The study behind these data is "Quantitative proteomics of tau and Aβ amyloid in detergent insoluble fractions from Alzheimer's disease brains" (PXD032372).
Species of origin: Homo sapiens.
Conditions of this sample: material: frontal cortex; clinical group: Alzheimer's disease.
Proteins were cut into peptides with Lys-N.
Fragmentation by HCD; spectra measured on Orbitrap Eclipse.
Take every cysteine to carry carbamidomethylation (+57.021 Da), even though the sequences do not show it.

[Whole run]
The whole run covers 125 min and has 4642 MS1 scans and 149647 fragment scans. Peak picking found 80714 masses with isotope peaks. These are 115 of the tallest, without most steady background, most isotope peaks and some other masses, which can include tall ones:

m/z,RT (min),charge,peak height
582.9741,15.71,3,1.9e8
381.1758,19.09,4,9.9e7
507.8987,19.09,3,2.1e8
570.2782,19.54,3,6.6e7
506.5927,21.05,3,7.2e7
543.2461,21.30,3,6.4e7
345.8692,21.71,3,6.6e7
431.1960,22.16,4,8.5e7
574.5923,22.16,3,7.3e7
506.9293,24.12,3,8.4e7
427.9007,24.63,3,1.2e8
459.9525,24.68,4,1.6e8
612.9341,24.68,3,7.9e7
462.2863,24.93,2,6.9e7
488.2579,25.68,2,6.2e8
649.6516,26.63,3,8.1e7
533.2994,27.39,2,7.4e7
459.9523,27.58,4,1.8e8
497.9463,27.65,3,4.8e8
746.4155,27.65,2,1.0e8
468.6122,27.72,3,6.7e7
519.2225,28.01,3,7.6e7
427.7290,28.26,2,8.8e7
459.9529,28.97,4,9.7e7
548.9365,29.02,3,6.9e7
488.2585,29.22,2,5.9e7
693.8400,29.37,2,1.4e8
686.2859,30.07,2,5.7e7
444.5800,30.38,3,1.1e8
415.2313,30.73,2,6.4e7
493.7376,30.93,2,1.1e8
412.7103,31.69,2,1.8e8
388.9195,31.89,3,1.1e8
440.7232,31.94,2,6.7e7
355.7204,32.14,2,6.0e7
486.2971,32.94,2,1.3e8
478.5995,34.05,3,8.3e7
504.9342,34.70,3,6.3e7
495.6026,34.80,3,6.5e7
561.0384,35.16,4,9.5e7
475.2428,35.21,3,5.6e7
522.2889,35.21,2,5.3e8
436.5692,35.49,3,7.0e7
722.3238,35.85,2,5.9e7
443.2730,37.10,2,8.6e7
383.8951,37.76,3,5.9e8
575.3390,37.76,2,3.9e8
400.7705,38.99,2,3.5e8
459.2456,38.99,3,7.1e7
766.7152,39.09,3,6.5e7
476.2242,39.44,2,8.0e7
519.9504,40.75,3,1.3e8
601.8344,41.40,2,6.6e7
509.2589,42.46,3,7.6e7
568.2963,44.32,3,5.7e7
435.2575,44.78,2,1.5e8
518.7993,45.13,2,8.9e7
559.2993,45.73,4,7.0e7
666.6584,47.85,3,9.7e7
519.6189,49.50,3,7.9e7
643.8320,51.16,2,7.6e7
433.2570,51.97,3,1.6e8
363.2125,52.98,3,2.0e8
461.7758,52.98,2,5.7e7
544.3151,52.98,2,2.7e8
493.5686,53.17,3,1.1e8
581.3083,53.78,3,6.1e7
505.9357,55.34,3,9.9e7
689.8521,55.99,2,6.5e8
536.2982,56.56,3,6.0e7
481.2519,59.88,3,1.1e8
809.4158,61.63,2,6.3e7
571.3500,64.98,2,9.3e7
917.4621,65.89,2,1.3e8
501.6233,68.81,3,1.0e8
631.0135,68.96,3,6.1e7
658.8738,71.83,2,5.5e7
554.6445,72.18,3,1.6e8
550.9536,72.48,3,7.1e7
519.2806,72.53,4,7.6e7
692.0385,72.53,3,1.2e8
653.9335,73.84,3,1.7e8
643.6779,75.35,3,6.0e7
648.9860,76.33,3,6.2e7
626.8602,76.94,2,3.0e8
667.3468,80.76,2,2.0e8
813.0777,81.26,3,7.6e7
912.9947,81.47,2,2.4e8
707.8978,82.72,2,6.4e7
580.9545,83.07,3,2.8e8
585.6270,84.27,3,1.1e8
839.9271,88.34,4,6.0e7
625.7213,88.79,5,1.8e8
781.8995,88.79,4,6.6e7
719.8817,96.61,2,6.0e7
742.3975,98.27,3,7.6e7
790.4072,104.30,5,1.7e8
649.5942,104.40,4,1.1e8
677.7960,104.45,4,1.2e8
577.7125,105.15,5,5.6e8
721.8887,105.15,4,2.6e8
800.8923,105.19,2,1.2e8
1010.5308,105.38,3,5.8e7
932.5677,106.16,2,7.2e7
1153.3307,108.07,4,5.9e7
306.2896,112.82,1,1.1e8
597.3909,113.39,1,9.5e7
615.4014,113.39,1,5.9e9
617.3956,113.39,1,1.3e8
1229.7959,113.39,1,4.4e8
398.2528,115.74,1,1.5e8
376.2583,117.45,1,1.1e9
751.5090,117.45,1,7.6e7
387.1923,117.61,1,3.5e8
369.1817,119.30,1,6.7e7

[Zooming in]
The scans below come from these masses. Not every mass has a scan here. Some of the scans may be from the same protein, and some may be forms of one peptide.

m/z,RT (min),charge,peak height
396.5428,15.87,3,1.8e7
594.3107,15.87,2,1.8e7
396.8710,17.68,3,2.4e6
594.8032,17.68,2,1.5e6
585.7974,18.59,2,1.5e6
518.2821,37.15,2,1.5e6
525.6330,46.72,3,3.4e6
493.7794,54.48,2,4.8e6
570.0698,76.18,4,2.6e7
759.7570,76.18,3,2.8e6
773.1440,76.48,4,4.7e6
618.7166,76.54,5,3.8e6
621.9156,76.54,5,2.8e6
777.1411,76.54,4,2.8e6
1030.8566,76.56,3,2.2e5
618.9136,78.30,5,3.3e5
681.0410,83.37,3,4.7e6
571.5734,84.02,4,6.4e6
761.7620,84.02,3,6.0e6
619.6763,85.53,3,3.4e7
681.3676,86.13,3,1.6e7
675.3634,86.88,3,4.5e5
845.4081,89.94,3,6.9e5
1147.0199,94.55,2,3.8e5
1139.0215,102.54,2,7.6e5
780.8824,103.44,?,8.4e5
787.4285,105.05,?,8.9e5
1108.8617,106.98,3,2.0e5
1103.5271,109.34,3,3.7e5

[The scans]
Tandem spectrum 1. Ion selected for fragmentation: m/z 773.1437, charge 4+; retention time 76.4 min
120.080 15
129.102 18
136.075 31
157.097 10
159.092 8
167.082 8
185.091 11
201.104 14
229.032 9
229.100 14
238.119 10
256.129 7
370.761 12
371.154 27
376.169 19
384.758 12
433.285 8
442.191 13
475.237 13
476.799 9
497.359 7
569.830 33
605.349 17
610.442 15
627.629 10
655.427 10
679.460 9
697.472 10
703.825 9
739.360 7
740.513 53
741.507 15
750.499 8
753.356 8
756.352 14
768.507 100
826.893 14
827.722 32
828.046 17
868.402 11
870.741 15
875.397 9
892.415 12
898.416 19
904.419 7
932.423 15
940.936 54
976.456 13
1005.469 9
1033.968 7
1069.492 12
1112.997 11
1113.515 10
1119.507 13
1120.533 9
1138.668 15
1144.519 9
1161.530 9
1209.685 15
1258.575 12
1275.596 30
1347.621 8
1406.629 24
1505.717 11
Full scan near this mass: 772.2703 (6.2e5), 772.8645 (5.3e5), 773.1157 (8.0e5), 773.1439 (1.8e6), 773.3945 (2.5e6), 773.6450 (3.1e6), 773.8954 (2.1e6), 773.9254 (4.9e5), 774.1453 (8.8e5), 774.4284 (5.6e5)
Peak assignments:
120.08: Imm-F
129.10: int GV-CO
136.08: Imm-Y
157.10: int GV
167.08: int PS-H2O
185.09: int PS
201.10: int PM-CO
229.10: int PM
238.12: int SAP-H2O
256.13: int SAP
371.15: int PSAD
376.17: int PMF
384.76: b7(2+)
433.29: b8(2+)
442.19: int PSADA
475.24: int PMFV
476.80: b9(2+)
497.36: b4
569.83: b11(2+)
605.35: b12(2+)
610.44: b5
627.63: y16(3+)
679.46: b6-H2O
697.47: b6
703.83: y12(2+)
739.36: y6
740.51: a7
750.50: b7-H2O
753.36: y13(2+)
768.51: b7
826.89: y14(2+)
868.40: y7
892.42: y15(2+)
932.42: y16-NH3(2+)
940.94: y16(2+)
976.46: y17(2+)
1005.47: y8
1033.97: y18(2+)
1069.49: y19(2+)
1113.00: y20(2+)
1119.51: y9
1138.67: b11
1161.53: y21(2+)
1209.69: b12
1258.58: y11-NH3
1275.60: y11
1406.63: y12
1505.72: y13
Best match: KRVIISAPSADAPMFVMGVNHEKYDNSL
Reliability: 99%
From: Glyceraldehyde-3-phosphate dehydrogenase (GAPDH, P04406)

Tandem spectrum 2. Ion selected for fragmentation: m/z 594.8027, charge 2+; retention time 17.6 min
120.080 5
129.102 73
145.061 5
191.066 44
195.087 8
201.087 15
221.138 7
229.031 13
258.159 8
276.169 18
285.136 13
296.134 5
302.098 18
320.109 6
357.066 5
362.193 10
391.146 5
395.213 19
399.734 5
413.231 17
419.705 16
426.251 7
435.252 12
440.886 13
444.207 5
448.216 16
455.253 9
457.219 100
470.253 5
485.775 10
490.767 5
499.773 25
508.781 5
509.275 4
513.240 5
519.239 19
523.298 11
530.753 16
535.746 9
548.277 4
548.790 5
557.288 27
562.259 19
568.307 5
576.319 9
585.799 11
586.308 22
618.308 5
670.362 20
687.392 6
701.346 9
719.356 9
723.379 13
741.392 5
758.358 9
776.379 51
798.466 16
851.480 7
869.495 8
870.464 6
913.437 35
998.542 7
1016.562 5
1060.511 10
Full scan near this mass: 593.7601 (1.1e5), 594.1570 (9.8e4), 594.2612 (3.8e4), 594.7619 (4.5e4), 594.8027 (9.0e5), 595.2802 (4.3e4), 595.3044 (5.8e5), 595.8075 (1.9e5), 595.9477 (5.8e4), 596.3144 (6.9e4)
Peak assignments:
120.08: Imm-F
191.07: y2
195.09: int HG
201.09: int AE
258.16: b2-H2O
276.17: b2
285.14: int FH
296.13: int HGT
302.10: y3-H2O
320.11: y3
391.15: y4
395.21: b3-H2O
399.73: b7(2+)
413.23: b3
426.25: b8-H2O(2+)
435.25: b8(2+)
444.21: int KAEN[Deamidated]
448.22: y9-H2O(2+)
457.22: y9(2+)
470.25: b4
490.77: b9-H2O(2+)
499.77: b9(2+)
519.24: y5
530.75: y10(2+)
548.28: b10-H2O(2+)
557.29: b10(2+)
585.80: p-H2O(2+)
618.31: y6
670.36: b6
701.35: y7-H2O
719.36: y7
758.36: y8-H2O
776.38: y8
798.47: b7
851.48: b8-H2O
869.50: b8
913.44: y9
998.54: b9
1060.51: y10
Best match: KFHGTVKAEN[Deamidated]G
Reliability: 99%
From: Glyceraldehyde-3-phosphate dehydrogenase (GAPDH, P04406)

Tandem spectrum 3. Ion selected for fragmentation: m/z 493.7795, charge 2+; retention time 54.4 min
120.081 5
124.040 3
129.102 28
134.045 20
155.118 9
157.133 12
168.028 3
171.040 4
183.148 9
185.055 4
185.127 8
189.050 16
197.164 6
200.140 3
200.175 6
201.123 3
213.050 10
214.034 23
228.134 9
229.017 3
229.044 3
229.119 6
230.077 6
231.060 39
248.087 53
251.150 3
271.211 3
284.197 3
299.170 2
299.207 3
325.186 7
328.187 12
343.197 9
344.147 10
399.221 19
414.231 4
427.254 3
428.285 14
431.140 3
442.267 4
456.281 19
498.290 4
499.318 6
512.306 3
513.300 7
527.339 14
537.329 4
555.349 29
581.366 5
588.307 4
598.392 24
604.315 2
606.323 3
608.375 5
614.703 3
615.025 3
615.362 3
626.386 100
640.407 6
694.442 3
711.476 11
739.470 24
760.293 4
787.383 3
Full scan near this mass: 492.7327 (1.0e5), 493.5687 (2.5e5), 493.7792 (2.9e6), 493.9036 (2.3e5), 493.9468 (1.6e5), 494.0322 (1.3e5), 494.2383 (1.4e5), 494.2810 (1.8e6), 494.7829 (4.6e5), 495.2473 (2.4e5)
Peak assignments:
134.05: y1
157.13: int AI-CO
185.13: int AI
200.14: int IN-CO
200.18: a2
201.12: int DI-CO
228.13: int IN
229.12: int DI
230.08: y2-H2O
231.06: y2-NH3
248.09: y2
284.20: int IVA
299.17: int AIN
325.19: b3-H2O
328.19: int VDI
343.20: b3
344.15: y3-NH3
399.22: int DIVA
427.25: int VDIV
428.29: a4
456.28: b4
555.35: b5
598.39: a6
608.38: b6-H2O
626.39: b6
711.48: a7
739.47: b7
Best match: KVDIVAIND
Reliability: 99%
From: Glyceraldehyde-3-phosphate dehydrogenase (GAPDH, P04406)

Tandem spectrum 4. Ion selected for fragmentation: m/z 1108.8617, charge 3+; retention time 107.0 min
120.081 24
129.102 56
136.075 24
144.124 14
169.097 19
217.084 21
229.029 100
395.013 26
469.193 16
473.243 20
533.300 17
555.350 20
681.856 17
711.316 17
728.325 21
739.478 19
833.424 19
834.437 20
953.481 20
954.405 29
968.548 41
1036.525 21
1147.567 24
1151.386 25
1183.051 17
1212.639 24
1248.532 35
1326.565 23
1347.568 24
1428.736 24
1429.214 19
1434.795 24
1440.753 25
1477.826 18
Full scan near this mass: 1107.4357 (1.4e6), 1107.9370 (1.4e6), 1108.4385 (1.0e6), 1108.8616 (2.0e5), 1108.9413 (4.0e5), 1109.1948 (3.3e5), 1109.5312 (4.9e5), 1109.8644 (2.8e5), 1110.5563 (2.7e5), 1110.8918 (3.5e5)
Peak assignments:
120.08: Imm-F
136.08: Imm-Y
469.19: y8-NH3(2+)
473.24: int DPFI
533.30: b10(2+)
555.35: b5
739.48: b7
954.41: y8
968.55: b9
1212.64: b11
1347.57: y11
1440.75: b13
Best match: KVDIVAINDPFIDLNYM[Oxidation]VYMFQYDSTHG
Reliability: 85%
Also possible: KVDIVAINDPFIDLNYMVYM[Oxidation]FQYDSTHG 5%
From: Glyceraldehyde-3-phosphate dehydrogenase (GAPDH, P04406)

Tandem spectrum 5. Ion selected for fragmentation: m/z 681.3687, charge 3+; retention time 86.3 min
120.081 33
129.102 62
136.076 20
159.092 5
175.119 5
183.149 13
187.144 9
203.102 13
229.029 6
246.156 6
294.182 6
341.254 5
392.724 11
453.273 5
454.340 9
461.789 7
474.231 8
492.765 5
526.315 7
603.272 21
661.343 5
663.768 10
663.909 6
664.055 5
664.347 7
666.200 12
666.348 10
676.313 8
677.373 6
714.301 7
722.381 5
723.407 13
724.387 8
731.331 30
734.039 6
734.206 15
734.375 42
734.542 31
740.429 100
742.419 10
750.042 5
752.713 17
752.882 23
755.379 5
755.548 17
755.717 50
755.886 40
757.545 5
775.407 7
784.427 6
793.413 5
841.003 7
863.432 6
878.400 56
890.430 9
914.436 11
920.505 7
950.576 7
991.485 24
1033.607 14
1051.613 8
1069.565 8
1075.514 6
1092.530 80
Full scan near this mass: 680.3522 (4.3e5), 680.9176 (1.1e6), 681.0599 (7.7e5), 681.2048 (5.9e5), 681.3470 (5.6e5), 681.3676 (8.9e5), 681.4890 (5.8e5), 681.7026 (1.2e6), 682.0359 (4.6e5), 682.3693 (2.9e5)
Peak assignments:
120.08: Imm-F
203.10: y2
341.25: b3
454.34: b4
474.23: y4
526.32: b10(2+)
603.27: y5
714.30: y6-NH3
723.41: b7-NH3
731.33: y6
740.43: b7
878.40: y7
920.51: b16(2+)
991.49: y8
1033.61: b10-H2O
1051.61: b10
1075.51: y9-NH3
1092.53: y9
Best match: KLVIN[Deamidated]GNPITIFQERDPS
Reliability: 80%
Also possible: KLVINGN[Deamidated]PITIFQERDPS 20%
From: Glyceraldehyde-3-phosphate dehydrogenase (GAPDH, P04406)

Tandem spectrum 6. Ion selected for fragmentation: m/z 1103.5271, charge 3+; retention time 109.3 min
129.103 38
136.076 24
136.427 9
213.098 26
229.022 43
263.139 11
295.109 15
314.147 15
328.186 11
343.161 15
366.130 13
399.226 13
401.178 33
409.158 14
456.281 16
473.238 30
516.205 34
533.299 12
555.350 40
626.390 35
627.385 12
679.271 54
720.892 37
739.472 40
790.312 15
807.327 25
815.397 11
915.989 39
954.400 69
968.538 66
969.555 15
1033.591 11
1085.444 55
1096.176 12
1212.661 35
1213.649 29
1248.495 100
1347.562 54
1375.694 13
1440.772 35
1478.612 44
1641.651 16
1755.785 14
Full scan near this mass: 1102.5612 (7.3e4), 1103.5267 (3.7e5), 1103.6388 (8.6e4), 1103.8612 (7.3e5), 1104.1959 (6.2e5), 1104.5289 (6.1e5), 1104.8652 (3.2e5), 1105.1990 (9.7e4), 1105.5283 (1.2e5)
Against scan 4, this peptide measures about 16.00 Da lighter. Shared peaks include scan 4's b5, b7, b9, b10(2+), b11, b13, y8 and y11.
Peak assignments:
136.08: Imm-Y
213.10: y2
263.14: int VY
295.11: int YM
314.15: y3
328.19: int VDI
343.16: int IND
366.13: int YDS
399.23: int DIVA
401.18: y4
409.16: int NYM
456.28: b4
473.24: int DPFI
516.21: y5
533.30: b10(2+)
555.35: b5
626.39: b6
679.27: y6
720.89: b13(2+)
739.47: b7
790.31: y7-NH3
807.33: y7
915.99: b16(2+)
954.40: y8
968.54: b9
1085.44: y9
1212.66: b11
1248.50: y10
1347.56: y11
1440.77: b13
1478.61: y12
1641.65: y13
Best match: KVDIVAINDPFIDLNYMVYMFQYDSTHG
Reliability: 99%
From: Glyceraldehyde-3-phosphate dehydrogenase (GAPDH, P04406)

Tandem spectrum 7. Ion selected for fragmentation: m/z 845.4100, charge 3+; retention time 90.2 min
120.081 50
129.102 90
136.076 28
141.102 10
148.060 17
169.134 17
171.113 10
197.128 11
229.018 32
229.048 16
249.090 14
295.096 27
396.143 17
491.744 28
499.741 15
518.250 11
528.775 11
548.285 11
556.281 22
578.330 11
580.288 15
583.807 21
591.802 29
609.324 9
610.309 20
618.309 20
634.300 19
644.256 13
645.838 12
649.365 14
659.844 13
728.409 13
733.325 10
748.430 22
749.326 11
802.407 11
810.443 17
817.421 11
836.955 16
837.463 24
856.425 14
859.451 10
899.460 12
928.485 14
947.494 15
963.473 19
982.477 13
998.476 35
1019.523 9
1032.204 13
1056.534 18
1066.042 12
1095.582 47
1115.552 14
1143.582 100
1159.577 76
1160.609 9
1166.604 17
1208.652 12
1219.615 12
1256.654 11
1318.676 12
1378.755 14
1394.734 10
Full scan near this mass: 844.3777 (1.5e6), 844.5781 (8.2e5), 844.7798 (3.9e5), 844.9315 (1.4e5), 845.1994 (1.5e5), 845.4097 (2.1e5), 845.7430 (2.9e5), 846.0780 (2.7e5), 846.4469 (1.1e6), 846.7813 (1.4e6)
Peak assignments:
120.08: Imm-F
136.08: Imm-Y
148.06: y1
295.10: y2
396.14: y3
528.78: b10(2+)
610.31: b11(2+)
644.26: y5
659.84: b12(2+)
728.41: b6
817.42: b15(2+)
1019.52: b19(2+)
1056.53: b10
1219.62: b11
1318.68: b12
Best match: KIKWGDAGAEYVVESTGVFTTM[Oxidation]E
Reliability: 90%
From: Glyceraldehyde-3-phosphate dehydrogenase (GAPDH, P04406)

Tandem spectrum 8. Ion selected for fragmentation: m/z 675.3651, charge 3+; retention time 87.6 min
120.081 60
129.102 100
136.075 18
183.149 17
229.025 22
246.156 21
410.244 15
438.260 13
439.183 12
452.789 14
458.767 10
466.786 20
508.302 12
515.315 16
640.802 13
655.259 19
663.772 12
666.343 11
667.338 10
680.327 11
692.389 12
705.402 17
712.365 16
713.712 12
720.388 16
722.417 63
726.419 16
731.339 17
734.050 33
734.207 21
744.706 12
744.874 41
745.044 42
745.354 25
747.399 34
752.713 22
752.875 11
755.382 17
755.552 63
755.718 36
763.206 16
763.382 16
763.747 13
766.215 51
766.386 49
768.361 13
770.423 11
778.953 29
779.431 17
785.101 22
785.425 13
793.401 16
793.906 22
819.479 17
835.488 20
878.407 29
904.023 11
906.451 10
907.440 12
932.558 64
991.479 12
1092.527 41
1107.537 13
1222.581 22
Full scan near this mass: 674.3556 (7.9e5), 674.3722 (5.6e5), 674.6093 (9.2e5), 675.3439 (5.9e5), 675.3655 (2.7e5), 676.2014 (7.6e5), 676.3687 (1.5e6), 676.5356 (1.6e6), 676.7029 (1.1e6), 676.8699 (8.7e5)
Peak assignments:
120.08: Imm-F
410.24: b8(2+)
466.79: b9(2+)
508.30: b10-H2O(2+)
705.40: b7-NH3
722.42: b7
731.34: y6
819.48: b8
878.41: y7
932.56: b9
991.48: y8
1092.53: y9
Best match: KLVIN[Ammonia-loss]GNPITIFQERDPS
Reliability: 20%
Also possible: KLVINGN[Ammonia-loss]PITIFQERDPS 20%
From: Glyceraldehyde-3-phosphate dehydrogenase (GAPDH, P04406), if the peptide is right

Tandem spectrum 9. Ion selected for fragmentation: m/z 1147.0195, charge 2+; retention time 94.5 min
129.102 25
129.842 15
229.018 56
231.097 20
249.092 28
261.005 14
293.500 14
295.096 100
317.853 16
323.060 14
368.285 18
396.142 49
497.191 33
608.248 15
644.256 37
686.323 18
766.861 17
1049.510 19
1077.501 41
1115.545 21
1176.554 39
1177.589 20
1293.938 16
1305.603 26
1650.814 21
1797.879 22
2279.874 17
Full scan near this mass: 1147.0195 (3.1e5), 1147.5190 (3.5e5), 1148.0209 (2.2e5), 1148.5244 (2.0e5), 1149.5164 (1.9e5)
Compared with scan 7, this peptide measures about 241.18 Da lighter. The peaks in common include that scan's y2, y3 and y5. Moved by the same mass: that scan's b12 to 1077.50 (b10 here).
Peak assignments:
231.10: y2-CH4SO
249.09: int TM[Oxidation]
295.10: y2
396.14: y3
497.19: y4
644.26: y5
686.32: b7
766.86: b15-H2O(2+)
1077.50: b10
1176.55: b11
1305.60: b12
Best match: KWGDAGAEYVVESTGVFTTM[Oxidation]E
Reliability: 90%
From: Glyceraldehyde-3-phosphate dehydrogenase (GAPDH, P04406)

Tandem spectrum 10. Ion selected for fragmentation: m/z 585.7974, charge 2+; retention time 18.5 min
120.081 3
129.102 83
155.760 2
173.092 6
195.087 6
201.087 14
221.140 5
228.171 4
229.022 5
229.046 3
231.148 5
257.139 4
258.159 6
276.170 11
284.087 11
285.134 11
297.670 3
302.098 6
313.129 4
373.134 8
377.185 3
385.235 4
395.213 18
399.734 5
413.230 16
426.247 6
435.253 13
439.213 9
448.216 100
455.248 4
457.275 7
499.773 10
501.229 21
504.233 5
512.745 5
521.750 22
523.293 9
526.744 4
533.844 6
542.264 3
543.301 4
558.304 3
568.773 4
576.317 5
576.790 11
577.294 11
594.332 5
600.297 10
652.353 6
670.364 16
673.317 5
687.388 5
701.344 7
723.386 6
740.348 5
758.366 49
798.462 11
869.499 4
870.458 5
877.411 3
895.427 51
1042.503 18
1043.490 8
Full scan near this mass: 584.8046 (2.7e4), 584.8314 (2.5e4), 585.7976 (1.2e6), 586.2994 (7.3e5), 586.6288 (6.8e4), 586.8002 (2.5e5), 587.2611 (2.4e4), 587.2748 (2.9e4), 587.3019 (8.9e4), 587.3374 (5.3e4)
Relative to scan 2, the neutral mass is about 18.01 Da lighter. Recurring here: that scan's b2, b3, b6, b7, b7(2+), b8, b8(2+) and b9(2+). Moved by the same mass: scan 2's y3 to 302.10, y4 to 373.13, y5 to 501.23, y6 to 600.30, y7 to 701.34.
Peak assignments:
120.08: Imm-F
173.09: int AE-CO
195.09: int HG
201.09: int AE
228.17: int VK
257.14: int FH-CO
258.16: b2-H2O
276.17: b2
284.09: y3-H2O
285.13: int FH
302.10: y3
373.13: y4
385.24: a3
399.73: b7(2+)
413.23: b3
426.25: b8-H2O(2+)
435.25: b8(2+)
439.21: y9-H2O(2+)
448.22: y9(2+)
499.77: b9(2+)
501.23: y5
512.75: y10-H2O(2+)
521.75: y10(2+)
576.79: p-H2O(2+)
577.29: p-H2O(2+) iso1
600.30: y6
652.35: b6-H2O
670.36: b6
701.34: y7
740.35: y8-H2O
758.37: y8
798.46: b7
869.50: b8
877.41: y9-H2O
895.43: y9
Best match: KFHGTVKAEN[Ammonia-loss]G
Reliability: 75%
From: Glyceraldehyde-3-phosphate dehydrogenase (GAPDH, P04406), if the peptide is right

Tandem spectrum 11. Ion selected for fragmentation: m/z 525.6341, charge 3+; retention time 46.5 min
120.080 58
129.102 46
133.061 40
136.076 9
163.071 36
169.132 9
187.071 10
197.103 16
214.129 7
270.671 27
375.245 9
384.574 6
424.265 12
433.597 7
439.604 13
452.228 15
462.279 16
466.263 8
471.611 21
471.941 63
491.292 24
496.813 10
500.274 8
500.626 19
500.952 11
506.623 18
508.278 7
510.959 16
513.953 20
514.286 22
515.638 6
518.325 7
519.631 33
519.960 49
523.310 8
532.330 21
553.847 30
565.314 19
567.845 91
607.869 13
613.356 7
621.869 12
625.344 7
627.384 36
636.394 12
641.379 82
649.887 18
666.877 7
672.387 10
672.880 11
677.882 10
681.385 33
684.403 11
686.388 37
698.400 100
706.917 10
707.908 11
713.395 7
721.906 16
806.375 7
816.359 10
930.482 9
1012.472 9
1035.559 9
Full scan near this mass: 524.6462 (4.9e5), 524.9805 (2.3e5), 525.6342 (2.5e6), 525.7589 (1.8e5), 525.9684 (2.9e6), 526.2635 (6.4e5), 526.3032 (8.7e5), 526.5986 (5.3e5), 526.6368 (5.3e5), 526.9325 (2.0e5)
Peak assignments:
120.08: Imm-F
163.07: y2
197.10: b2-NH3
214.13: b2
270.67: b5(2+)
496.81: b9-NH3(2+)
506.62: y14(3+)
519.63: p-H2O(3+)
519.96: p-NH3(3+)
523.31: b5-NH3
532.33: b10-NH3(2+)
567.85: b11-NH3(2+)
636.39: b6-NH3
641.38: b12-NH3(2+)
649.89: b12(2+)
672.39: y13-H2O(2+)
681.39: y13(2+)
698.40: b13-NH3(2+)
706.92: b13(2+)
806.38: y8-NH3
1035.56: y10
Best match: GRIGRLVTRAAFNSG
Reliability: 85%
From: Glyceraldehyde-3-phosphate dehydrogenase (GAPDH, P04406)

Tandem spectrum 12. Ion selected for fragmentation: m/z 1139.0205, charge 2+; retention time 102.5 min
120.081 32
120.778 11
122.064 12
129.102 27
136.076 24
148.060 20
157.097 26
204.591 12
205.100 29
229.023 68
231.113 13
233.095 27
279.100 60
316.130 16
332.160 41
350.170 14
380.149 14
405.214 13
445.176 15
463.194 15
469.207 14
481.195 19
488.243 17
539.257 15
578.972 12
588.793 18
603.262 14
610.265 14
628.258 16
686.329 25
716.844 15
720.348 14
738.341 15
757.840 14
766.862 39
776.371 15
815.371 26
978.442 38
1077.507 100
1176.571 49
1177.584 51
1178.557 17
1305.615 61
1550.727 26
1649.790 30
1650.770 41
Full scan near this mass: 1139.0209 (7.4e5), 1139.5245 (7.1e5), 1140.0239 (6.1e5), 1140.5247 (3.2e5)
Against scan 9, the neutral mass is about 16.00 Da lighter. The peaks in common include scan 9's b7, b10, b11 and b12. Shifted by that mass: scan 9's y2 to 279.10, y3 to 380.15, y4 to 481.20, y5 to 628.26.
Peak assignments:
120.08: Imm-F
129.10: int GV-CO
136.08: Imm-Y
148.06: y1
157.10: int GV
205.10: int TM-CO
233.10: int TM
279.10: y2
332.16: int FTT-H2O
350.17: int FTT
380.15: y3
405.21: int TGVF
463.19: y4-H2O
481.20: y4
539.26: b10(2+)
588.79: b11(2+)
610.27: y5-H2O
628.26: y5
686.33: b7
738.34: b14-H2O(2+)
766.86: b15-H2O(2+)
815.37: b8
978.44: b9
1077.51: b10
1176.57: b11
1177.58: b11 iso1
1305.62: b12
1550.73: b15
1649.79: b16
Best match: KWGDAGAEYVVESTGVFTTME
Reliability: 99%
From: Glyceraldehyde-3-phosphate dehydrogenase (GAPDH, P04406)

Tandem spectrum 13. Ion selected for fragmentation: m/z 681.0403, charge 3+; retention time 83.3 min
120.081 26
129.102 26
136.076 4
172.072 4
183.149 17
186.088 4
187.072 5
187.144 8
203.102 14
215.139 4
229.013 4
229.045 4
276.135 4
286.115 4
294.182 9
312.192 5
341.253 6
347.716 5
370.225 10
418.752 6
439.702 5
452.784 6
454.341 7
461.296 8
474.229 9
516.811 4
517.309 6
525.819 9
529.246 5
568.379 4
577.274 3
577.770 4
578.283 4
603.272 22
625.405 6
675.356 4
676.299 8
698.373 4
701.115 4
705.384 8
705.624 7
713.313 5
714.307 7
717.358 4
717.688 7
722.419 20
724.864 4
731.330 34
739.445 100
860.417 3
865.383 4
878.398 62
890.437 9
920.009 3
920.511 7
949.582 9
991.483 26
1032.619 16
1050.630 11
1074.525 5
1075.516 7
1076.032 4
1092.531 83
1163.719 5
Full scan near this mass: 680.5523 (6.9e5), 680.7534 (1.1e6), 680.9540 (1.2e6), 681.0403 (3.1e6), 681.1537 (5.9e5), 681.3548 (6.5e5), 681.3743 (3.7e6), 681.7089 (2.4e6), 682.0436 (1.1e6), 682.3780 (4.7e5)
Peak assignments:
120.08: Imm-F
172.07: int NG
187.14: int IT-CO
203.10: y2
215.14: int IT
276.14: int FQ
286.12: int NGN
294.18: int PIT-H2O
312.19: int PIT
341.25: b3
370.23: b7(2+)
418.75: b8(2+)
439.70: y7(2+)
454.34: b4
474.23: y4
516.81: b10-H2O(2+)
517.31: b10-NH3(2+)
525.82: b10(2+)
568.38: b5
603.27: y5
625.41: b6
713.31: y6-H2O
714.31: y6-NH3
722.42: b7-NH3
731.33: y6
739.45: b7
878.40: y7
920.01: b16(2+)
920.51: b16(2+) iso1
949.58: b9
991.48: y8
1032.62: b10-H2O
1050.63: b10
1074.53: y9-H2O
1092.53: y9
1163.72: b11
Best match: KLVINGNPITIFQERDPS
Reliability: 99%
From: Glyceraldehyde-3-phosphate dehydrogenase (GAPDH, P04406)

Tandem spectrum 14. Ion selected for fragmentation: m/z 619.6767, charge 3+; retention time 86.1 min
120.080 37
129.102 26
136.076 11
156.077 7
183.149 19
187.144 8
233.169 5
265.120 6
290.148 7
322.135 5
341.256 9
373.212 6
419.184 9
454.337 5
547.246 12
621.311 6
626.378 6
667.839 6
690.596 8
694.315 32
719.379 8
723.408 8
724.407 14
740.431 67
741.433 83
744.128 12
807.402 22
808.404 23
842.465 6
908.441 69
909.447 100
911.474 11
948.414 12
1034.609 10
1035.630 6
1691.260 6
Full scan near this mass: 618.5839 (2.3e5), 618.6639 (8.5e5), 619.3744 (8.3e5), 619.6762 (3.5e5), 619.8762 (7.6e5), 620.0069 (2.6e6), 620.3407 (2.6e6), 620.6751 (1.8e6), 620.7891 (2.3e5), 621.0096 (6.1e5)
Against scan 13, the neutral mass is about 184.09 Da lighter. The peaks in common include that scan's b3 and b4. Shifted by that mass: that scan's y5 to 419.18 (y3 here), y6 to 547.25 (y4 here), y7 to 694.32 (y5 here), y8 to 807.40 (y6 here), y9 to 908.44 (y7 here).
Peak assignments:
120.08: Imm-F
265.12: y4-H2O(2+)
290.15: y2
341.26: b3
419.18: y3
454.34: b4
547.25: y4
694.32: y5
807.40: y6
908.44: y7
Best match: KLVINGNPITIFQERD
Reliability: 99%
From: Glyceraldehyde-3-phosphate dehydrogenase (GAPDH, P04406)

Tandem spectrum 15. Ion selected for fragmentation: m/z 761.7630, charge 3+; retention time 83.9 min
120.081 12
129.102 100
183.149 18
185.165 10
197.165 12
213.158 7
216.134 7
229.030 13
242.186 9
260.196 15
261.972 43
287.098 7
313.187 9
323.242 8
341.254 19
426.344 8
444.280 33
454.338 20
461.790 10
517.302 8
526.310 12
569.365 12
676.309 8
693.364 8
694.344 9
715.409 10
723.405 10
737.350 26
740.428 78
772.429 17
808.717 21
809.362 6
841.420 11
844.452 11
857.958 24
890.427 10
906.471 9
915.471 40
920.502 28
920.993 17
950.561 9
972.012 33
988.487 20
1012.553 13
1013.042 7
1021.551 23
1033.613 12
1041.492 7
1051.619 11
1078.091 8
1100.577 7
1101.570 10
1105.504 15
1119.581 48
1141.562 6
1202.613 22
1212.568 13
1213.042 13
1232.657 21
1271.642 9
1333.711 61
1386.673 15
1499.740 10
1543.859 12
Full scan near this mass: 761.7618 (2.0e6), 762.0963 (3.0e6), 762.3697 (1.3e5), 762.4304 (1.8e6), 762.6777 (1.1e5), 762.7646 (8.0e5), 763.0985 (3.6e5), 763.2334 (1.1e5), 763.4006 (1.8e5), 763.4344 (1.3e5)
Peak assignments:
120.08: Imm-F
185.17: int LV-CO
213.16: int LV
216.13: int SK
242.19: b2
260.20: y2
287.10: int N[Deamidated]GN
313.19: int PSK
323.24: b3-H2O
341.25: b3
426.34: a4
444.28: y4
454.34: b4
517.30: b10-H2O(2+)
526.31: b10(2+)
569.37: b5
715.41: y6
723.41: b7-NH3
740.43: b7
772.43: y13(2+)
844.45: y7
857.96: y15(2+)
906.47: y16-H2O(2+)
915.47: y16(2+)
920.50: b16(2+)
950.56: b9
972.01: y17(2+)
1013.04: y18-NH3(2+)
1021.55: y18(2+)
1033.61: b10-H2O
1051.62: b10
1078.09: y19(2+)
1101.57: y9-H2O
1119.58: y9
1232.66: y10
1333.71: y11
1543.86: y13
Best match: KLVIN[Deamidated]GNPITIFQERDPSKI
Reliability: 99%
From: Glyceraldehyde-3-phosphate dehydrogenase (GAPDH, P04406)

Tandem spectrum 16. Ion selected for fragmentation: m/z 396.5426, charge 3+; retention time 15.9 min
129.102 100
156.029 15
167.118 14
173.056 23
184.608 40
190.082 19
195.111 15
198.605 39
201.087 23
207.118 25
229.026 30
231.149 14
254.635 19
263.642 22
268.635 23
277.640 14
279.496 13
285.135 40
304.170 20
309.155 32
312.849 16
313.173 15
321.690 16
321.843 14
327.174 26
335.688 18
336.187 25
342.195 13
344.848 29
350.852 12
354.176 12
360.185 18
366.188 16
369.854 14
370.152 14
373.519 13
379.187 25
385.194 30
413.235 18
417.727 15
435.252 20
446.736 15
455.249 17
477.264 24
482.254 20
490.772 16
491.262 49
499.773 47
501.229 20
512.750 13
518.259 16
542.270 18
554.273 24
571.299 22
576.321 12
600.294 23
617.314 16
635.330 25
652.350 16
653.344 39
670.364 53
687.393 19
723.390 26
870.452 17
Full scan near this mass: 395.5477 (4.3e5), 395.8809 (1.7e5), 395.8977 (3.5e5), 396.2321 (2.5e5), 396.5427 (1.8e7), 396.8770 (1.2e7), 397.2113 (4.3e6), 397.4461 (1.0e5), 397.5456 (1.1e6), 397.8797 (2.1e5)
Relative to scan 2, this peptide measures about 0.98 Da lighter. The peaks in common include that scan's b3, b6, b8(2+) and b9(2+). Moved by the same mass: scan 2's y2 to 190.08, y5 to 518.26, y6 to 617.31.
Peak assignments:
173.06: y2-NH3
190.08: y2
198.61: b3-NH3(2+)
207.12: b3(2+)
277.64: b5-NH3(2+)
327.17: b6-NH3(2+)
335.69: b6(2+)
413.24: b3
435.25: b8(2+)
490.77: b9-H2O(2+)
491.26: b9-NH3(2+)
499.77: b9(2+)
501.23: y5-NH3
518.26: y5
554.27: b5-NH3
571.30: b5
600.29: y6-NH3
617.31: y6
652.35: b6-H2O
653.34: b6-NH3
670.36: b6
Best match: KFHGTVKAENG
Reliability: 99%
From: Glyceraldehyde-3-phosphate dehydrogenase (GAPDH, P04406)

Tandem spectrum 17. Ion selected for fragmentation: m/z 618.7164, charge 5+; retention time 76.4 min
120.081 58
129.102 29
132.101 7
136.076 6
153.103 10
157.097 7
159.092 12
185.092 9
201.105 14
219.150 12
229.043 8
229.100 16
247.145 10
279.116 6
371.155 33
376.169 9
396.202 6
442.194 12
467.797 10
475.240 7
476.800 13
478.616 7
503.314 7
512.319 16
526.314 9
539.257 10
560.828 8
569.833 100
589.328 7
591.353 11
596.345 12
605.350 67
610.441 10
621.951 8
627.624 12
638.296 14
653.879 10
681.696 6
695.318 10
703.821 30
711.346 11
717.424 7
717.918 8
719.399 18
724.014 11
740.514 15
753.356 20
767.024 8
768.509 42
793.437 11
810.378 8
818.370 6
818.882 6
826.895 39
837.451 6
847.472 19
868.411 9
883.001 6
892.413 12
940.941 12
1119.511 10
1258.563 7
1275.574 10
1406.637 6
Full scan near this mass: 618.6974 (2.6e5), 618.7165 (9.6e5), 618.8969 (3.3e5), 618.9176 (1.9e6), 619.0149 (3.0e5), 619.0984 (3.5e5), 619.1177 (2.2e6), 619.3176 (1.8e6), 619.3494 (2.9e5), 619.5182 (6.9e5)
The same neutral mass as scan 1, at another charge and at about the same time. The peaks in common include that scan's y9, y12, y12(2+), y13(2+), y14(2+), y15(2+), y16(2+) and y16(3+).
Peak assignments:
120.08: Imm-F
129.10: int GV-CO
132.10: y1
136.08: Imm-Y
157.10: int GV
185.09: int PS
201.11: int PM-CO
219.15: int FV-CO
229.10: int PM
247.15: int FV
279.12: int MF
371.16: int PSAD
376.17: int PMF
442.19: int PSADA
467.80: b9-H2O(2+)
475.24: int PMFV
476.80: b9(2+)
503.31: b10-H2O(2+)
512.32: b10(2+)
560.83: b11-H2O(2+)
569.83: b11(2+)
596.35: b12-H2O(2+)
605.35: b12(2+)
610.44: b5
627.62: y16(3+)
638.30: y11(2+)
653.88: b13(2+)
695.32: y12-NH3(2+)
703.82: y12(2+)
719.40: b14(2+)
740.51: a7
753.36: y13(2+)
768.51: b7
818.37: y14-NH3(2+)
826.90: y14(2+)
868.41: y7
892.41: y15(2+)
940.94: y16(2+)
1119.51: y9
1258.56: y11-NH3
1406.64: y12
Best match: KRVIISAPSADAPMFVMGVNHEKYDNSL
Reliability: 99%
From: Glyceraldehyde-3-phosphate dehydrogenase (GAPDH, P04406)

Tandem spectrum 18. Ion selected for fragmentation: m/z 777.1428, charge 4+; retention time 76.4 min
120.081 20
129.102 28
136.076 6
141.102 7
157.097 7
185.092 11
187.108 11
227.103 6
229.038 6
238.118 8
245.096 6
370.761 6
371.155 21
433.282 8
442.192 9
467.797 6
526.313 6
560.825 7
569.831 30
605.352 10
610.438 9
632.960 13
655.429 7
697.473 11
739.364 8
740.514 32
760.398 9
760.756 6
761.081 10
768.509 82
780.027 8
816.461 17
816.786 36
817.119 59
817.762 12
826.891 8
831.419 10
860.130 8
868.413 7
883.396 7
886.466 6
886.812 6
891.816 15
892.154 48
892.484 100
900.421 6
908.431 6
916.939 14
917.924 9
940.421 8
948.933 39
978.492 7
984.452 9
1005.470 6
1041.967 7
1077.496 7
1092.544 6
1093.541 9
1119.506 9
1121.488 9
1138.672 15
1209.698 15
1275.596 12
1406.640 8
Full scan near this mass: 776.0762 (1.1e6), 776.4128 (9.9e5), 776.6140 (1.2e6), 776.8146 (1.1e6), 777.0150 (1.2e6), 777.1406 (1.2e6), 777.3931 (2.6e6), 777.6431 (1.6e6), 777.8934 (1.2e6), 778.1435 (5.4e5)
Compared with scan 1, this peptide measures about 16.00 Da heavier. Recurring here: scan 1's b12(2+), y6, y7, y8, y9, y11, y12 and y14(2+). Shifted by that mass, divided by the ion's charge: scan 1's y15(2+) to 900.42, y16(2+) to 948.93, y16(3+) to 632.96, y17(2+) to 984.45, y18(2+) to 1041.97.
Peak assignments:
120.08: Imm-F
136.08: Imm-Y
371.16: int PSAD
433.28: b8(2+)
442.19: int PSADA
467.80: b9-H2O(2+)
560.83: b11-H2O(2+)
569.83: b11(2+)
605.35: b12(2+)
610.44: b5
632.96: y16(3+)
697.47: b6
739.36: y6
740.51: a7
768.51: b7
780.03: y21(3+)
826.89: y14(2+)
868.41: y7
900.42: y15(2+)
916.94: y16-CH4SO(2+)
940.42: y16-NH3(2+)
948.93: y16(2+)
984.45: y17(2+)
1005.47: y8
1041.97: y18(2+)
1077.50: y19(2+)
1119.51: y9
1138.67: b11
1209.70: b12
1275.60: y11
1406.64: y12
Best match: KRVIISAPSADAPM[Oxidation]FVMGVNHEKYDNSL
Reliability: 95%
From: Glyceraldehyde-3-phosphate dehydrogenase (GAPDH, P04406)

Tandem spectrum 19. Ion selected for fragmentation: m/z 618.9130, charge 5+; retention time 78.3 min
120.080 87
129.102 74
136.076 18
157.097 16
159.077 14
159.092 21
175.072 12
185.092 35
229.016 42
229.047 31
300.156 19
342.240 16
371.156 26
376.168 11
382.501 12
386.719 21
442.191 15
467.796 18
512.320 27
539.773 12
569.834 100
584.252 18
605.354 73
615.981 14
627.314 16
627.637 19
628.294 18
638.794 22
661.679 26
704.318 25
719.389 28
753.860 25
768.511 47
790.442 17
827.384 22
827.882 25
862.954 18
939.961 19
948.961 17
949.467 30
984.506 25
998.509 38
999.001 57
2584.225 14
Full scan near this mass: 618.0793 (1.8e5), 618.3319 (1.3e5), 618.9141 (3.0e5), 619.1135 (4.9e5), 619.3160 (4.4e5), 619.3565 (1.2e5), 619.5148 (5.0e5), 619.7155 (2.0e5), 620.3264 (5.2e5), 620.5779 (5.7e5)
Peak assignments:
120.08: Imm-F
136.08: Imm-Y
371.16: int PSAD
376.17: int PMF
442.19: int PSADA
467.80: b9-H2O(2+)
512.32: b10(2+)
569.83: b11(2+)
605.35: b12(2+)
638.79: y11(2+)
704.32: y12(2+)
768.51: b7
827.38: y14(2+)
827.88: y14(2+) iso1
Best match: KRVIISAPSADAPMFVMGVN[Deamidated]HEKYDNSL
Reliability: 40%
Also possible: KRVIISAPSADAPMFVMGVNHEKYDN[Deamidated]SL 40%
From: Glyceraldehyde-3-phosphate dehydrogenase (GAPDH, P04406), if the peptide is right

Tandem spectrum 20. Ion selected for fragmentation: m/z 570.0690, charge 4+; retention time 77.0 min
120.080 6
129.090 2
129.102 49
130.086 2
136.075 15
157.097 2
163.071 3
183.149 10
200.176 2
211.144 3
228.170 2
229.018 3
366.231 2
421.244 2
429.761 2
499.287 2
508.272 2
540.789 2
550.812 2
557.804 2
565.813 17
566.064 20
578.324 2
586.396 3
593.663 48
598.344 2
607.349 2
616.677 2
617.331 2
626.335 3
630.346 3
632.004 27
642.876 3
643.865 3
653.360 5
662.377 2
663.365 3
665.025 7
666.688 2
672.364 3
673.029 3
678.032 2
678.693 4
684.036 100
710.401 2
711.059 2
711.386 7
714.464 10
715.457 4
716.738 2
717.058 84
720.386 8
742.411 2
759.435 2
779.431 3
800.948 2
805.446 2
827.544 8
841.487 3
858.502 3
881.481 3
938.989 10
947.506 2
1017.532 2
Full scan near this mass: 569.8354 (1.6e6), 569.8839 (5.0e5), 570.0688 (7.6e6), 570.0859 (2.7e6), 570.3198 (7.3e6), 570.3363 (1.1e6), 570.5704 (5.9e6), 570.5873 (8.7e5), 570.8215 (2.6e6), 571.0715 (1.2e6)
Peak assignments:
120.08: Imm-F
129.10: int VG-CO
157.10: int VG
163.07: y2
200.18: a2
211.14: b2-NH3
228.17: b2
499.29: b5
565.81: p-NH3(4+)
566.06: p-NH3(4+) iso1
593.66: y17(3+)
632.00: y18(3+)
665.03: y19(3+)
684.04: y20(3+)
717.06: y21(3+)
759.44: y14(2+)
779.43: y15-NH3(2+)
881.48: y17-NH3(2+)
938.99: y18-NH3(2+)
947.51: y18(2+)
Best match: KVGVN[Deamidated]GFGRIGRLVTRAAFNSG
Reliability: 90%
From: Glyceraldehyde-3-phosphate dehydrogenase (GAPDH, P04406)

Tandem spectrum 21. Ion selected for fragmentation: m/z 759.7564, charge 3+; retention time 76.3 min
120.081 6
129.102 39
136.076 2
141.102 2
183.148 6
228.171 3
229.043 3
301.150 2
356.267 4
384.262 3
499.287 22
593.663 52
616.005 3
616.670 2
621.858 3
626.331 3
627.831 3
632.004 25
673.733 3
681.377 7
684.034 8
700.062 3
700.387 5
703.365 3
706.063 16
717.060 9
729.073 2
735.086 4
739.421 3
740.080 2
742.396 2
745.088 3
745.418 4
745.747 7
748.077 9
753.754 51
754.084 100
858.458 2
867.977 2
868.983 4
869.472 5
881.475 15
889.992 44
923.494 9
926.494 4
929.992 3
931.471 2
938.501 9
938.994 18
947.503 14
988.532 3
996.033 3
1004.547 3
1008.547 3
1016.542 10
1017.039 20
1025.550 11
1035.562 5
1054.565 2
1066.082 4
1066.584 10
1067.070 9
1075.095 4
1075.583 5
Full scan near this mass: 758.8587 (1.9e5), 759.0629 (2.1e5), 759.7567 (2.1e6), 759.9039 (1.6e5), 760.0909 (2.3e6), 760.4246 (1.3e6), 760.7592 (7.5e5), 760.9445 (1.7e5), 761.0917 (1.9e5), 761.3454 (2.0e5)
Same neutral mass as scan 20, in a different charge state. Recurring here: that scan's b2, b5, y18(2+), y20(3+) and y21(3+).
Peak assignments:
120.08: Imm-F
228.17: b2
356.27: a4
384.26: b4
499.29: b5
621.86: b12(2+)
681.38: y13(2+)
684.03: y20(3+)
703.37: b7
717.06: y21(3+)
742.40: b8-H2O
753.75: p-H2O(3+)
754.08: p-NH3(3+)
881.48: y17-NH3(2+)
889.99: y17(2+)
938.50: y18-H2O(2+)
938.99: y18-NH3(2+)
947.50: y18(2+)
988.53: y19-NH3(2+)
1016.54: y20-H2O(2+)
1017.04: y20-NH3(2+)
1025.55: y20(2+)
1035.56: y10
1066.08: y21-H2O(2+)
1066.58: y21-NH3(2+)
1075.10: y21(2+)
Best match: KVGVN[Deamidated]GFGRIGRLVTRAAFNSG
Reliability: 90%
From: Glyceraldehyde-3-phosphate dehydrogenase (GAPDH, P04406)

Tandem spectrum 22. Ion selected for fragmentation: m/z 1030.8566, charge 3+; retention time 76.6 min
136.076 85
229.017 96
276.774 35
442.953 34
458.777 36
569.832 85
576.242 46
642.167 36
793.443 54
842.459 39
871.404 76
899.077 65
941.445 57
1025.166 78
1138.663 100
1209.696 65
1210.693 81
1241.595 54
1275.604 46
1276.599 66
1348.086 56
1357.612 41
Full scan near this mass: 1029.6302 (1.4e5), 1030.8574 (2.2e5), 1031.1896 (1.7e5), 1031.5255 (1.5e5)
Peak assignments:
136.08: Imm-Y
569.83: b11(2+)
842.46: b16(2+)
1138.66: b11
1209.70: b12
1210.69: b12 iso1
1275.60: y11
1276.60: y11 iso1
Best match: KRVIISAPSADAPMFVMGVNHEKYDNSL via the M+1 peak
Reliability: 60%
From: Glyceraldehyde-3-phosphate dehydrogenase (GAPDH, P04406), if the peptide is right

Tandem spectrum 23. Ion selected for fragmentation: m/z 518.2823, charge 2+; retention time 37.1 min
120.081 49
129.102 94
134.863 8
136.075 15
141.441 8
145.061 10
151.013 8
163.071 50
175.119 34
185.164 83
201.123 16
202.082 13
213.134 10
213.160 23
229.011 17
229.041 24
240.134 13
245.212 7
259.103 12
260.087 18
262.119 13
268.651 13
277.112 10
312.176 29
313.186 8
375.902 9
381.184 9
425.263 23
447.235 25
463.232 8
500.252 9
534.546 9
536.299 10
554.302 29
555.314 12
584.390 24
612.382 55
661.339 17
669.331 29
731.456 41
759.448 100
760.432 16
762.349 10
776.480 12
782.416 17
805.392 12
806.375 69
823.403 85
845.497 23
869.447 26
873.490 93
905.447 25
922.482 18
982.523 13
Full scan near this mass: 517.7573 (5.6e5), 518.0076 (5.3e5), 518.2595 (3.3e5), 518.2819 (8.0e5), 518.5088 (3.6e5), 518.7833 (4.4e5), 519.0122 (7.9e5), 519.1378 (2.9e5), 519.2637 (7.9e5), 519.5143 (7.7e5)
Peak assignments:
120.08: Imm-F
145.06: y2-H2O
163.07: y2
185.16: a2
201.12: int VT
202.08: int NS
213.16: b2
259.10: y3-H2O
260.09: y3-NH3
262.12: int FN
277.11: y3
584.39: a6
612.38: b6
731.46: a7
759.45: b7
805.39: y8-H2O
806.38: y8-NH3
823.40: y8
845.50: a8
873.49: b8
905.45: y9-NH3
922.48: y9
Best match: LVTRAAFNSG
Reliability: 99%
From: Glyceraldehyde-3-phosphate dehydrogenase (GAPDH, P04406)

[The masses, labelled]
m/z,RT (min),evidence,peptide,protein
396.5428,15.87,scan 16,KFHGTVKAENG,GAPDH
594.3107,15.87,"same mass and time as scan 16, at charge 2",KFHGTVKAENG,GAPDH
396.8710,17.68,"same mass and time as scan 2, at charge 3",KFHGTVKAEN[Deamidated]G,GAPDH
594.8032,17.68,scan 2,KFHGTVKAEN[Deamidated]G,GAPDH
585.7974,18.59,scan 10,KFHGTVKAEN[Ammonia-loss]G (uncertain),"GAPDH, if the peptide is right"
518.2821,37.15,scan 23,LVTRAAFNSG,GAPDH
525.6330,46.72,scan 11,GRIGRLVTRAAFNSG,GAPDH
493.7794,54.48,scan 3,KVDIVAIND,GAPDH
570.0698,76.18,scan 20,KVGVN[Deamidated]GFGRIGRLVTRAAFNSG,GAPDH
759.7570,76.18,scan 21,KVGVN[Deamidated]GFGRIGRLVTRAAFNSG,GAPDH
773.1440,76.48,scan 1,KRVIISAPSADAPMFVMGVNHEKYDNSL,GAPDH
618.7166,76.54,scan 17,KRVIISAPSADAPMFVMGVNHEKYDNSL,GAPDH
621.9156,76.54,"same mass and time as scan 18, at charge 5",KRVIISAPSADAPM[Oxidation]FVMGVNHEKYDNSL,GAPDH
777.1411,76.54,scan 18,KRVIISAPSADAPM[Oxidation]FVMGVNHEKYDNSL,GAPDH
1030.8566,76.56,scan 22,KRVIISAPSADAPMFVMGVNHEKYDNSL via the M+1 peak (uncertain),"GAPDH, if the peptide is right"
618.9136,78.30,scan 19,KRVIISAPSADAPMFVMGVN[Deamidated]HEKYDNSL (only a guess),"GAPDH, if the peptide is right"
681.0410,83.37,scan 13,KLVINGNPITIFQERDPS,GAPDH
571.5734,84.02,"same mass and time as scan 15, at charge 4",KLVIN[Deamidated]GNPITIFQERDPSKI,GAPDH
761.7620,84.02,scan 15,KLVIN[Deamidated]GNPITIFQERDPSKI,GAPDH
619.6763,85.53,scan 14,KLVINGNPITIFQERD,GAPDH
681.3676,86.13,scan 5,KLVIN[Deamidated]GNPITIFQERDPS (site uncertain),GAPDH
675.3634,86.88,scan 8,KLVIN[Ammonia-loss]GNPITIFQERDPS (only a guess),"GAPDH, if the peptide is right"
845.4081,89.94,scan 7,KIKWGDAGAEYVVESTGVFTTM[Oxidation]E,GAPDH
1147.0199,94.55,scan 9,KWGDAGAEYVVESTGVFTTM[Oxidation]E,GAPDH
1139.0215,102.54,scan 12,KWGDAGAEYVVESTGVFTTME,GAPDH
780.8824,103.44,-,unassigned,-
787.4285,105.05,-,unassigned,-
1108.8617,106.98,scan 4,KVDIVAINDPFIDLNYM[Oxidation]VYMFQYDSTHG (site uncertain),GAPDH
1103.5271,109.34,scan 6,KVDIVAINDPFIDLNYMVYMFQYDSTHG,GAPDH

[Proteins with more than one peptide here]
- Scans 1, 2, 3, 4, 5, 6, 7, 9, 11, 12, 13, 14, 15, 16, 17, 18, 20, 21 and 23: 12 peptides of Glyceraldehyde-3-phosphate dehydrogenase (GAPDH, P04406). These scans cover residues 5-106 and 117-144 of its 335 residues. Scans 8, 10, 19 and 22 may belong here too.